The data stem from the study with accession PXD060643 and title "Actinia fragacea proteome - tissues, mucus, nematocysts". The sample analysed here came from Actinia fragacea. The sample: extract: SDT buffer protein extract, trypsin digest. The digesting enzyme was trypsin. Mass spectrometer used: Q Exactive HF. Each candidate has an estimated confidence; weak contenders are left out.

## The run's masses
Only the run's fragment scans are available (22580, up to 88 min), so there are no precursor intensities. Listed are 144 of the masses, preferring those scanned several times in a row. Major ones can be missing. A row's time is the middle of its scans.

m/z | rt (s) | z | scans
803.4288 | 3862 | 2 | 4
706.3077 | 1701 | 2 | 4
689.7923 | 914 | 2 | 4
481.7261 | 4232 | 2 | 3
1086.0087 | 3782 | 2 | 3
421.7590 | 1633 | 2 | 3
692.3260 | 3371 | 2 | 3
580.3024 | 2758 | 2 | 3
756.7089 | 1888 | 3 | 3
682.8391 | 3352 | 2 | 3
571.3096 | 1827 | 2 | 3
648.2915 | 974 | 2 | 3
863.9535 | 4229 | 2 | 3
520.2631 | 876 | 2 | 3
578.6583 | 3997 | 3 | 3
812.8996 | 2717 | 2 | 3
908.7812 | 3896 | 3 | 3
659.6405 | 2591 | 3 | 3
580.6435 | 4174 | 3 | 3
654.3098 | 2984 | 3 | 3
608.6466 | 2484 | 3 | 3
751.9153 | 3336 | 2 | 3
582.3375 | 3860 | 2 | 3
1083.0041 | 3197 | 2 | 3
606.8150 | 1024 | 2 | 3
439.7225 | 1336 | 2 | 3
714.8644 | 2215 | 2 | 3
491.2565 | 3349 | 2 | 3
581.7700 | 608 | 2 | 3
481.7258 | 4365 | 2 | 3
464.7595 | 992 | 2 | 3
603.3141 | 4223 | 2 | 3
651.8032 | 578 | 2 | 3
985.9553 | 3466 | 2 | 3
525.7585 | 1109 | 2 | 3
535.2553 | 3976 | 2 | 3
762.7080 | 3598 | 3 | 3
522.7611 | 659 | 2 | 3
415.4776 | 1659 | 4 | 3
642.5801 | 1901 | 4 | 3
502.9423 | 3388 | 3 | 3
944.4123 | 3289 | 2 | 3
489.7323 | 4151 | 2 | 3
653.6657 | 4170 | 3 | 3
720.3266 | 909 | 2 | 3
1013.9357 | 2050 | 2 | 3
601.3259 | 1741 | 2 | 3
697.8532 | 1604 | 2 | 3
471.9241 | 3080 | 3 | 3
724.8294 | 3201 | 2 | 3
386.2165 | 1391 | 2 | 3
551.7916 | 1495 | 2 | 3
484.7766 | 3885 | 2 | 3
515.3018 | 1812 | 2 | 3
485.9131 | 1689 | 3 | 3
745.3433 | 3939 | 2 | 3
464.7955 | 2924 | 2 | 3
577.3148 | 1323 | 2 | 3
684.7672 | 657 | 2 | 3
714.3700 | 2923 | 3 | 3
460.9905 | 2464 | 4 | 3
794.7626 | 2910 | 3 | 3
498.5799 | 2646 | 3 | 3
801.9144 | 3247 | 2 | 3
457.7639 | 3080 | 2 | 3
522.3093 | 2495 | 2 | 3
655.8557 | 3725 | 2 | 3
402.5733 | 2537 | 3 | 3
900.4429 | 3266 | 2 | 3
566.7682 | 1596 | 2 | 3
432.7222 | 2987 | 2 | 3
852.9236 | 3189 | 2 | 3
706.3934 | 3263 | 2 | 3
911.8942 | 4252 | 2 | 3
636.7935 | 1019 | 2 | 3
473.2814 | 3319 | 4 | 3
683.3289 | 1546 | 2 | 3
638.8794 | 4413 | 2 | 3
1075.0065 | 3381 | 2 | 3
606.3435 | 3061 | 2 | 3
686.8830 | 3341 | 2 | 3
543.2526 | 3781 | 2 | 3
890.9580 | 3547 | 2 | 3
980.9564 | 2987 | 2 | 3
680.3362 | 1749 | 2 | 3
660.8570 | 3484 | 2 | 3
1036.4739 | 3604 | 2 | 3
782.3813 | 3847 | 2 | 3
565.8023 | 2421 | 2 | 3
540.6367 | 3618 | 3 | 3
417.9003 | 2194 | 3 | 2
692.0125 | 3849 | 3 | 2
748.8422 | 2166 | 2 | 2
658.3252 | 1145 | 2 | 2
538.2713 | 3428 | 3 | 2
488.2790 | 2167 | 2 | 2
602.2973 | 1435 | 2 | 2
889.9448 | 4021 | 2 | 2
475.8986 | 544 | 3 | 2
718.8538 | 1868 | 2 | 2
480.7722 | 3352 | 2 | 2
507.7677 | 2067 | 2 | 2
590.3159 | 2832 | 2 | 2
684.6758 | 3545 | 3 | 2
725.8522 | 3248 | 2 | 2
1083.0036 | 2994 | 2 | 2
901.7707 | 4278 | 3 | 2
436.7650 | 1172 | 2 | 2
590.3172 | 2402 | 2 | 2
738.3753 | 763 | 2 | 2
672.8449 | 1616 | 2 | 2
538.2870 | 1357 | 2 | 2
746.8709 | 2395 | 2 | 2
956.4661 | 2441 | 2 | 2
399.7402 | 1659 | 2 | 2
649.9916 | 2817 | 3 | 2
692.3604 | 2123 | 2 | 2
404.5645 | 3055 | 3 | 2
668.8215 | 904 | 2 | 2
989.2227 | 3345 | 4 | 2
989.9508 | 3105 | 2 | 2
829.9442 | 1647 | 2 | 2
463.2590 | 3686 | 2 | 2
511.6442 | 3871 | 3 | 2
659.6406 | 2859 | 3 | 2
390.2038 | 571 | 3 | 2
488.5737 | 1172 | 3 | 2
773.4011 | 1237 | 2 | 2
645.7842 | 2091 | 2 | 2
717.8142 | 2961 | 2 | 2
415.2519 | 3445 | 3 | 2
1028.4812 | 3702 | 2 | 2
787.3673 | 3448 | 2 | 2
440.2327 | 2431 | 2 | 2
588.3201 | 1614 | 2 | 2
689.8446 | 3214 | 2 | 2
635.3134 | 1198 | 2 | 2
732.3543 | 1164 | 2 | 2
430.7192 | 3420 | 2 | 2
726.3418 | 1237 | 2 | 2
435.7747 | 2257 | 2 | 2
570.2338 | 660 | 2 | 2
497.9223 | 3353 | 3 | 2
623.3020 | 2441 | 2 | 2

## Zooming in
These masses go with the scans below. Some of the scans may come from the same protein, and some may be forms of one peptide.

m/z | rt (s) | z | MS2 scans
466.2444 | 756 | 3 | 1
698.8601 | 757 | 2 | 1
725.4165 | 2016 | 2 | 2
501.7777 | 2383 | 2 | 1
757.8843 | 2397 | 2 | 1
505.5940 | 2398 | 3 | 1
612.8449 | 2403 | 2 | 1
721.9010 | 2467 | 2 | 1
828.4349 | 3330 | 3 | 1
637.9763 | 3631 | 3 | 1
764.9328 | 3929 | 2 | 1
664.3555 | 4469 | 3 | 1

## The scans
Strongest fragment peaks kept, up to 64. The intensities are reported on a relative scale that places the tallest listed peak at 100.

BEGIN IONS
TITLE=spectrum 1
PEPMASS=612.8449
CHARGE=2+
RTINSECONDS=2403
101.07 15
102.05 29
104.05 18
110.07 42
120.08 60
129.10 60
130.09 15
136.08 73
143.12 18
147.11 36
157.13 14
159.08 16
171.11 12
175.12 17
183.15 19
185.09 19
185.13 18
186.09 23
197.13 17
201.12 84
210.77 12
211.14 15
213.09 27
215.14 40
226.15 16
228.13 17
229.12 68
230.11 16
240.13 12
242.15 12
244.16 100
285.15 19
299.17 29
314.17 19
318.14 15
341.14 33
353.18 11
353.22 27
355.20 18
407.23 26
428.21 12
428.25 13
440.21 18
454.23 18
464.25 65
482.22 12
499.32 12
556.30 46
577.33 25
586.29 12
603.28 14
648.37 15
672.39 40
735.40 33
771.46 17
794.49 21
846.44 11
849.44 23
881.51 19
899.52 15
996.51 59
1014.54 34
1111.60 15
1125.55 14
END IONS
Assigned peaks:
147.11 → y1
244.16 → y2
672.39 → y6
771.46 → y7
899.52 → y8
1014.54 → y9
1111.60 → y10
556.30 → y10++
211.14 → b2
454.23 → b4
129.10 → y1-H2O
130.09 → y1-NH3
226.15 → y2-H2O
355.20 → y3-H2O
881.51 → y8-H2O
735.40 → b7-H2O
183.15 → a2
341.14 → internal PDQ
428.25 → internal QVSI
440.21 → internal PDQV
101.07 → imm. Q
102.05 → imm. E
ID: LPDQVSIVEPK - almost certain

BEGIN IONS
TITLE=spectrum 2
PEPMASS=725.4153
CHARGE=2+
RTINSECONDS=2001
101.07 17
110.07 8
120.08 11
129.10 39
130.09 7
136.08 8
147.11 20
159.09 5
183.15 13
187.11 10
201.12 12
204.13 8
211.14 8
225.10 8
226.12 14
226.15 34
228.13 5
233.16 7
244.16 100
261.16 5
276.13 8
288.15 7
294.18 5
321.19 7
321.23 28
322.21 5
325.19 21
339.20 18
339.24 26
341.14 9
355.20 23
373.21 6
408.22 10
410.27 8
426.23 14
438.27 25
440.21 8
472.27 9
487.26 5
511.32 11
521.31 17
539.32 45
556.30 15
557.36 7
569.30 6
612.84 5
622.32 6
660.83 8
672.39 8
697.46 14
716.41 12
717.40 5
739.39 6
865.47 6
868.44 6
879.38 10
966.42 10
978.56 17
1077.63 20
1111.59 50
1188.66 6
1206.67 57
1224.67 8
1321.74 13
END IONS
Against scan 1, this peptide measures about 225.14 Da heavier. Shared peaks include scan 1's y1, y2, y6, y10 and y10++.
Assigned peaks:
147.11 → y1
244.16 → y2
373.21 → y3
472.27 → y4
672.39 → y6
1111.59 → y10
556.30 → y10++
1224.67 → y11
612.84 → y11++
1321.74 → y12
226.15 → b2
339.24 → b3
865.47 → b8
978.56 → b9
1077.63 → b10
539.32 → b10++
1206.67 → b11
129.10 → y1-H2O
130.09 → y1-NH3
355.20 → y3-H2O
321.23 → b3-H2O
322.21 → b3-NH3
1188.66 → b11-H2O
716.41 → p-H2O++
183.15 → internal PL-CO
187.11 → internal VS
201.12 → internal SI
211.14 → internal PL
228.13 → internal QV
341.14 → internal PDQ
440.21 → internal PDQV
101.07 → imm. Q
ID: KPLPDQVSIVEPK - highly likely

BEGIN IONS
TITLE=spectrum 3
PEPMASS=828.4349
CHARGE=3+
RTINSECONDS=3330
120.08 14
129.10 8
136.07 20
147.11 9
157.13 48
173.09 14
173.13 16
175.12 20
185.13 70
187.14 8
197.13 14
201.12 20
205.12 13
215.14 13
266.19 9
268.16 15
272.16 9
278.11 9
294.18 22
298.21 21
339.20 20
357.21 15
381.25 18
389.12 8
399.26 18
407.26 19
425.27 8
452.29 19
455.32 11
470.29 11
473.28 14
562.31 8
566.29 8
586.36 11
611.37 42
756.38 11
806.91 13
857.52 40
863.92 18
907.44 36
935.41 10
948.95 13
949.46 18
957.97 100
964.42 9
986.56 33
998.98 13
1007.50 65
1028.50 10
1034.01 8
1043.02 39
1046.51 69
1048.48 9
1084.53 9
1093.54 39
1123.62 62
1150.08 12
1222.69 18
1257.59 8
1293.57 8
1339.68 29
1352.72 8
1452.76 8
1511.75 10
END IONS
Assigned peaks:
175.12 → y1
473.28 → y4
586.36 → y5
857.52 → y8
986.56 → y9
1123.62 → y10
562.31 → y10++
1222.69 → y11
1511.75 → y13
756.38 → y13++
806.91 → y14++
863.92 → y15++
907.44 → y16++
957.97 → y17++
1007.50 → y18++
1043.02 → y19++
1093.54 → y20++
1150.08 → y21++
185.13 → b2
298.21 → b3
399.26 → b4
470.29 → b5
949.46 → b18++
948.95 → y17-H2O++
998.98 → y18-NH3++
1034.01 → y19-H2O++
1084.53 → y20-H2O++
381.25 → b4-H2O
452.29 → b5-H2O
157.13 → a2
173.09 → internal TA
173.13 → internal VT-CO
187.14 → internal LT-CO
197.13 → internal LT-H2O
201.12 → internal VT
215.14 → internal LT
272.16 → internal TAV
ID: ALLTAVTSNTC[Carbamidomethyl]EVHEGTLLQAVR - almost certain

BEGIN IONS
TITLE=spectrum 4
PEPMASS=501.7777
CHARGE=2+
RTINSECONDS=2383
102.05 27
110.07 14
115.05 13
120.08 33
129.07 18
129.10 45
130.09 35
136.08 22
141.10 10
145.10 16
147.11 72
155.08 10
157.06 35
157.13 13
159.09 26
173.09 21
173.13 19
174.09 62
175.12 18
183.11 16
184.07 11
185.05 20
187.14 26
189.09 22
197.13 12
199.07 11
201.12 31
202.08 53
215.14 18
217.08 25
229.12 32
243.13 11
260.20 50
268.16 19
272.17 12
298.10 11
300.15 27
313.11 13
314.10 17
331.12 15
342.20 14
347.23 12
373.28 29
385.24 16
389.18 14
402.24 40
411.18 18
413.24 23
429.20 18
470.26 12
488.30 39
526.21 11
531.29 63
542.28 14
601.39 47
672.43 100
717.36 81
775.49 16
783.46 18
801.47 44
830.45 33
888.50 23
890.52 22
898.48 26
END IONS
Assigned peaks:
147.11 → y1
260.20 → y2
373.28 → y3
488.30 → y4
601.39 → y5
672.43 → y6
801.47 → y7
888.50 → y8
202.08 → b2
331.12 → b3
129.10 → y1-H2O
130.09 → y1-NH3
783.46 → y7-H2O
184.07 → b2-H2O
185.05 → b2-NH3
313.11 → b3-H2O
314.10 → b3-NH3
174.09 → a2
300.15 → internal ALD
342.20 → internal LDI
413.24 → internal ALDI
429.20 → internal EALD
102.05 → imm. E
ID: NSEALDILK - almost certain

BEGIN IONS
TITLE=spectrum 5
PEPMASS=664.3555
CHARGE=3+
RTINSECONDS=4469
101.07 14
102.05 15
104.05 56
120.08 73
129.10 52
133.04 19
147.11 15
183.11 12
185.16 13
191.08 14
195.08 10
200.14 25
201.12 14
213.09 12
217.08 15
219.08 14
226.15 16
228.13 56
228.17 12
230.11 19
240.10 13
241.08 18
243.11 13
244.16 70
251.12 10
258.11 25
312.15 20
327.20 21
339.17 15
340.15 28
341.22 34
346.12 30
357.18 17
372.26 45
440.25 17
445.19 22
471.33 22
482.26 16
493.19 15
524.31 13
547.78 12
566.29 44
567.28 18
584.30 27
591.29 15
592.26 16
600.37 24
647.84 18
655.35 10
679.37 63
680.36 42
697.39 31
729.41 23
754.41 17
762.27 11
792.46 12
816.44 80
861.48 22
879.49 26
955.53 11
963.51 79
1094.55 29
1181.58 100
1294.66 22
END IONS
Assigned peaks:
147.11 → y1
244.16 → y2
372.26 → y3
471.33 → y4
600.37 → y5
729.41 → y6
816.44 → y7
963.51 → y8
482.26 → y8++
1094.55 → y9
547.78 → y9++
1181.58 → y10
591.29 → y10++
1294.66 → y11
647.84 → y11++
258.11 → b2
357.18 → b3
584.30 → b5
697.39 → b6
129.10 → y1-H2O
226.15 → y2-H2O
240.10 → b2-H2O
241.08 → b2-NH3
339.17 → b3-H2O
340.15 → b3-NH3
566.29 → b5-H2O
679.37 → b6-H2O
680.36 → b6-NH3
792.46 → b7-H2O
879.49 → b8-H2O
101.07 → a1
230.11 → a2
183.11 → internal LS-H2O
191.08 → internal SM-CO
200.14 → internal LN-CO
201.12 → internal LS
217.08 → internal SE
219.08 → internal SM
228.13 → internal LN
228.17 → internal VK
327.20 → internal VLN
341.22 → internal LNL
346.12 → internal SEE
445.19 → internal SEEV
493.19 → internal FSEE
102.05 → imm. E
104.05 → imm. M
120.08 → imm. F
ID: QEVLNLLSMFSEEVKPK - almost certain

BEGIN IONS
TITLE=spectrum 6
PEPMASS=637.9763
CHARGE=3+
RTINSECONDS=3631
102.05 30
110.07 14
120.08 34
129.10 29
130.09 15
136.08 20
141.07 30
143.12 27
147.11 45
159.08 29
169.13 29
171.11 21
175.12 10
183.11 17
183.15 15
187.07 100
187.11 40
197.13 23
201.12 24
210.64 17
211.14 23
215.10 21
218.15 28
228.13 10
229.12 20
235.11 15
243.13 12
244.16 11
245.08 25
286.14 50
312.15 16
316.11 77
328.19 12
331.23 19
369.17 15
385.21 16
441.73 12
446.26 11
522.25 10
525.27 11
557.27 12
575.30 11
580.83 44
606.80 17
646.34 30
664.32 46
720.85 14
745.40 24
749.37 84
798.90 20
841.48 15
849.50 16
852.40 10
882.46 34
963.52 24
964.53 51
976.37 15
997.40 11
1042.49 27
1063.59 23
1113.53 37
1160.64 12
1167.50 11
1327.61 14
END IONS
Assigned peaks:
147.11 → y1
218.15 → y2
331.23 → y3
446.26 → y4
575.30 → y5
646.34 → y6
745.40 → y7
882.46 → y8
441.73 → y8++
1042.49 → y9
1113.53 → y10
557.27 → y10++
606.80 → y11++
1327.61 → y12
664.32 → y12++
720.85 → y13++
749.37 → y14++
798.90 → y15++
187.07 → b2
316.11 → b3
1167.50 → b11
129.10 → y1-H2O
130.09 → y1-NH3
201.12 → y2-NH3
159.08 → a2
143.12 → internal GI-CO
171.11 → internal GI
187.11 → internal DV-CO
215.10 → internal DV
229.12 → internal EV
245.08 → internal DE
286.14 → internal EVG
328.19 → internal IDV
385.21 → internal VGID
102.05 → imm. E
110.07 → imm. H
ID: ADEVGIDVAC[Carbamidomethyl]HVAEDLAK - almost certain

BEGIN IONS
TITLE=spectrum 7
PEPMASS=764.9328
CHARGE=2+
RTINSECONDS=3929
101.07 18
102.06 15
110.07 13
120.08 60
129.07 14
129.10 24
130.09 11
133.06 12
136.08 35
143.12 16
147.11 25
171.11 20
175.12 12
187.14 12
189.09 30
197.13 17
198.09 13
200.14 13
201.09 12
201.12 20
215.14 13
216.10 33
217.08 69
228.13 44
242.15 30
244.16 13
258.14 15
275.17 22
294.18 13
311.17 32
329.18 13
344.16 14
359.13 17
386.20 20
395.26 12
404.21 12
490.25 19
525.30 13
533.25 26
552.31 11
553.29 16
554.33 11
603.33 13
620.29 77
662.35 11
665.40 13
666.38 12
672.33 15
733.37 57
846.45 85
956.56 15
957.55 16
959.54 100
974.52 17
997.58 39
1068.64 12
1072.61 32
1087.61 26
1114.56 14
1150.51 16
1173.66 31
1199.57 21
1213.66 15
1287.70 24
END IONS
Assigned peaks:
147.11 → y1
275.17 → y2
404.21 → y3
533.25 → y4
620.29 → y5
733.37 → y6
846.45 → y7
959.54 → y8
1072.61 → y9
1173.66 → y10
1287.70 → y11
129.07 → b2
242.15 → b3
129.10 → y1-H2O
130.09 → y1-NH3
258.14 → y2-NH3
386.20 → y3-H2O
552.31 → b6-H2O
553.29 → b6-NH3
665.40 → b7-H2O
666.38 → b7-NH3
101.07 → a2
187.14 → internal TL-CO
189.09 → internal SE-CO
197.13 → internal TL-H2O
198.09 → internal NT-H2O
200.14 → internal LN-CO
201.12 → internal LS
215.14 → internal TL
216.10 → internal NT
217.08 → internal SE
228.13 → internal LN
311.17 → internal LNT-H2O
329.18 → internal LNT
102.06 → imm. E
ID: GALNTLLLLSEEQK - almost certain

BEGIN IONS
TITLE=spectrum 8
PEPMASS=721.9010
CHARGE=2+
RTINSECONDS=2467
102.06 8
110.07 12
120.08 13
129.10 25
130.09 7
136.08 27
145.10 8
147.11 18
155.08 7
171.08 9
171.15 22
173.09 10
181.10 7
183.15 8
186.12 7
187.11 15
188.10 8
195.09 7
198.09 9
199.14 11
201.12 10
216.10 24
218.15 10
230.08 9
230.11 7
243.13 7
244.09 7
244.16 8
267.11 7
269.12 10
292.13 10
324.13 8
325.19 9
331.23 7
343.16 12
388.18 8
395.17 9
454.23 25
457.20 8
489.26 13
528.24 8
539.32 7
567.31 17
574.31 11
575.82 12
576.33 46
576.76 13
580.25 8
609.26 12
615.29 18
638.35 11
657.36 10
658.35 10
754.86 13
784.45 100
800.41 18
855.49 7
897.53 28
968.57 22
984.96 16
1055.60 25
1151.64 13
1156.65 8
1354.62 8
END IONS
Assigned peaks:
147.11 → y1
218.15 → y2
331.23 → y3
574.31 → y5
784.45 → y7
897.53 → y8
968.57 → y9
1055.60 → y10
1156.65 → y11
173.09 → b2
388.18 → b4
129.10 → y1-H2O
130.09 → y1-NH3
201.12 → y2-NH3
155.08 → b2-H2O
269.12 → b3-H2O
457.20 → b5-H2O
528.24 → b6-H2O
145.10 → a2
325.19 → internal PIN
454.23 → internal PINE
567.31 → internal PINEI
638.35 → internal PINEIA
102.06 → imm. E
ID: ATNTSALPINEIAK - highly likely

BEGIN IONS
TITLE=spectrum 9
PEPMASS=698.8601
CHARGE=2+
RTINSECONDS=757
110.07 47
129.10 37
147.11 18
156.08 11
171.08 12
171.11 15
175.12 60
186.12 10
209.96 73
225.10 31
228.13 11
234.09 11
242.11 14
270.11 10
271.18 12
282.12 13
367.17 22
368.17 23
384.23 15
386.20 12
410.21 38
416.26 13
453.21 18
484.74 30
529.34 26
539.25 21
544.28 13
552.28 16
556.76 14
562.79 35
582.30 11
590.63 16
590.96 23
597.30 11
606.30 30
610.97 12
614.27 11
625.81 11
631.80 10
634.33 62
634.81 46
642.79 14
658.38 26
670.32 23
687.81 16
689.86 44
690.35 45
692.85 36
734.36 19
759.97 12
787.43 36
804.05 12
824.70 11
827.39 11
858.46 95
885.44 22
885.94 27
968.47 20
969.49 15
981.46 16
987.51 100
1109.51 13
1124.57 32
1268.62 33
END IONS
Assigned peaks:
175.12 → y1
416.26 → y3
529.34 → y4
658.38 → y5
787.43 → y6
858.46 → y7
987.51 → y8
1124.57 → y9
562.79 → y9++
606.30 → y10++
1268.62 → y11
634.81 → y11++
186.12 → b2
410.21 → b4
539.25 → b5
981.46 → b9
1109.51 → b10
271.18 → y2-NH3
969.49 → y8-H2O
597.30 → y10-H2O++
625.81 → y11-H2O++
689.86 → p-H2O++
690.35 → p-NH3++
225.10 → internal SH
282.12 → internal GSH
110.07 → imm. H
ID: KGSHEAEEIQIR - almost certain

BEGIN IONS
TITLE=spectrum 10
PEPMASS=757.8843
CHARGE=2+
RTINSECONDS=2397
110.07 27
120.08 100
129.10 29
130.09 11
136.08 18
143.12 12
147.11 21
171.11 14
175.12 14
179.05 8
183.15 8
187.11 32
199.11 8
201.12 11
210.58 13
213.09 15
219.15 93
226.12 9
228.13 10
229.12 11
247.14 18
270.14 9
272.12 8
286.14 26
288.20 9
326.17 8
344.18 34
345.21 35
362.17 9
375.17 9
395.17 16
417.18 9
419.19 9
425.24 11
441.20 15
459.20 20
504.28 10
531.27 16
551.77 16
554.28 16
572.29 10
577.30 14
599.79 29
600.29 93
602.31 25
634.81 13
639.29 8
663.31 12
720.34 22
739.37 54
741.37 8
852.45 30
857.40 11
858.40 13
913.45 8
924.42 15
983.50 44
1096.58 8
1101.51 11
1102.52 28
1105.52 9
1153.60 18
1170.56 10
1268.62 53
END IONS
Assigned peaks:
147.11 → y1
345.21 → y3
531.27 → y5
602.31 → y6
739.37 → y7
852.45 → y8
983.50 → y9
1096.58 → y10
1153.60 → y11
577.30 → y11++
1268.62 → y12
634.81 → y12++
247.14 → b2
362.17 → b3
419.19 → b4
663.31 → b6
913.45 → b8
1170.56 → b11
129.10 → y1-H2O
130.09 → y1-NH3
219.15 → a2
143.12 → internal GL-CO
171.11 → internal GL
199.11 → internal PT
272.12 → internal VDG
286.14 → internal DGL
395.17 → internal HAGE
417.18 → internal DGLM
110.07 → imm. H
120.08 → imm. F
ID: FVDGLMIHAGEPTK - almost certain

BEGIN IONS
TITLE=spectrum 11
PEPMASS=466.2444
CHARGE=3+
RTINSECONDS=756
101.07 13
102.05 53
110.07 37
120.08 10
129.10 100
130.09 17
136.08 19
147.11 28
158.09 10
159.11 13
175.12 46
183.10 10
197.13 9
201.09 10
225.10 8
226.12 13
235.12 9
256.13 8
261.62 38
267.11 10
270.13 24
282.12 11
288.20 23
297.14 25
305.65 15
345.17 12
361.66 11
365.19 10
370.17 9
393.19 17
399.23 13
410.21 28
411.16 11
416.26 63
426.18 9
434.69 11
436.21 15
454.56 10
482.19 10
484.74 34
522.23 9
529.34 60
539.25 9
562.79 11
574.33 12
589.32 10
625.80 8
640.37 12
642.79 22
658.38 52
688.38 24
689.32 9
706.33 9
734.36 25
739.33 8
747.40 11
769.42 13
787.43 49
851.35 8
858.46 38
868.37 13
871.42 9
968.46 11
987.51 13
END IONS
Same neutral mass as scan 9, in a different charge state and at about the same time. The peaks in common include scan 9's y1, y3, y4, y5, y6, y7, y8 and y9++.
Assigned peaks:
175.12 → y1
288.20 → y2
416.26 → y3
529.34 → y4
658.38 → y5
787.43 → y6
858.46 → y7
987.51 → y8
562.79 → y9++
410.21 → b4
539.25 → b5
270.13 → b5++
305.65 → b6++
739.33 → b7
370.17 → b7++
868.37 → b8
434.69 → b8++
158.09 → y1-NH3
399.23 → y3-NH3
640.37 → y5-H2O
769.42 → y6-H2O
625.80 → y11-H2O++
393.19 → b4-NH3
522.23 → b5-NH3
261.62 → b5-NH3++
297.14 → b6-NH3++
361.66 → b7-NH3++
851.35 → b8-NH3
426.18 → b8-NH3++
201.09 → internal EA
225.10 → internal SH
267.11 → internal HE
282.12 → internal GSH
411.16 → internal GSHE
101.07 → imm. Q
102.05 → imm. E
110.07 → imm. H
ID: KGSHEAEEIQIR - almost certain

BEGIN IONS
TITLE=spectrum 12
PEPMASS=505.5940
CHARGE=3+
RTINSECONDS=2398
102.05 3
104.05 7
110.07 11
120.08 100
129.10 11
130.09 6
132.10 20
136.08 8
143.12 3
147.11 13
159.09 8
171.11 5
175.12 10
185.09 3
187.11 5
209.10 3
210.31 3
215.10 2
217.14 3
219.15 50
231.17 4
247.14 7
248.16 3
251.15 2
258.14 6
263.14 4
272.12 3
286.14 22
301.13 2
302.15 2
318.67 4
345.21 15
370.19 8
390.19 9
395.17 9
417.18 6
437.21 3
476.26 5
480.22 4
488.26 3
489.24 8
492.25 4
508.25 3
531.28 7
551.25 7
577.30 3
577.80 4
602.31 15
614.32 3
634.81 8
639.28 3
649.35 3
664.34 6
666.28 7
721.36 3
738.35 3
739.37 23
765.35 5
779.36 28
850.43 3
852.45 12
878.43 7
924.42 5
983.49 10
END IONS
The same neutral mass as scan 10, at another charge and at about the same time. Recurring here: that scan's y3, y5, y6, y7, y8, y9, y11++ and y12++.
Assigned peaks:
147.11 → y1
248.16 → y2
345.21 → y3
531.28 → y5
602.31 → y6
739.37 → y7
370.19 → y7++
852.45 → y8
983.49 → y9
492.25 → y9++
577.30 → y11++
634.81 → y12++
247.14 → b2
129.10 → y1-H2O
130.09 → y1-NH3
721.36 → y7-H2O
219.15 → a2
143.12 → internal GL-CO
171.11 → internal GL
187.11 → internal VD-CO
209.10 → internal HA
215.10 → internal VD
251.15 → internal IH
272.12 → internal VDG
286.14 → internal DGL
302.15 → internal GLM
395.17 → internal HAGE
417.18 → internal DGLM
102.05 → imm. E
104.05 → imm. M
110.07 → imm. H
120.08 → imm. F
577.80 → y11++ iso1
ID: FVDGLMIHAGEPTK - almost certain

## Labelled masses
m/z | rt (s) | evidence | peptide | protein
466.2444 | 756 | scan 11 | KGSHEAEEIQIR | Trifunctional enzyme subunit alpha, mitochondrial (A0A6P8ITU5)
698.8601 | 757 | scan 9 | KGSHEAEEIQIR | Trifunctional enzyme subunit alpha, mitochondrial (A0A6P8ITU5)
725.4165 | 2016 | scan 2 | KPLPDQVSIVEPK | 40S ribosomal protein S3 (A0A6P8IHX1)
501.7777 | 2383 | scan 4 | NSEALDILK | Trifunctional enzyme subunit alpha, mitochondrial (A0A6P8ITU5)
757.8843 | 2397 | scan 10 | FVDGLMIHAGEPTK | 40S ribosomal protein S3 (A0A6P8IHX1)
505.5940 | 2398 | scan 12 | FVDGLMIHAGEPTK | 40S ribosomal protein S3 (A0A6P8IHX1)
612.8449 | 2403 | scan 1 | LPDQVSIVEPK | 40S ribosomal protein S3 (A0A6P8IHX1)
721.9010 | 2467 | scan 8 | ATNTSALPINEIAK | Trifunctional enzyme subunit alpha, mitochondrial (A0A6P8ITU5)
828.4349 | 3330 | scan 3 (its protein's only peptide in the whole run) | ALLTAVTSNTC[Carbamidomethyl]EVHEGTLLQAVR | Brefeldin A-inhibited guanine nucleotide-exchange protein 1-like (A0A6P8H241) (rests on one peptide)
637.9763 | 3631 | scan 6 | ADEVGIDVAC[Carbamidomethyl]HVAEDLAK | Trifunctional enzyme subunit alpha, mitochondrial (A0A6P8ITU5)
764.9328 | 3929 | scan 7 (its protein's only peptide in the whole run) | GALNTLLLLSEEQK | L-serine deaminase (A0A6P8H2A5) (rests on one peptide)
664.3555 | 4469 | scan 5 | QEVLNLLSMFSEEVKPK | EF-hand calcium-binding domain-containing protein 1-like (A0A6P8I007)

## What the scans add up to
- Scans 1, 2, 10 and 12: 3 peptides of 40S ribosomal protein S3 (LOC116301252, A0A6P8IHX1, Actinia tenebrosa). These scans cover residues 152-165 and 202-214 of its 236 residues.
- Scans 4, 6, 8, 9 and 11: 4 peptides of Trifunctional enzyme subunit alpha, mitochondrial (LOC116304116, A0A6P8ITU5, Actinia tenebrosa). These scans cover residues 484-497, 599-616, 657-665 and 672-683 of its 772 residues.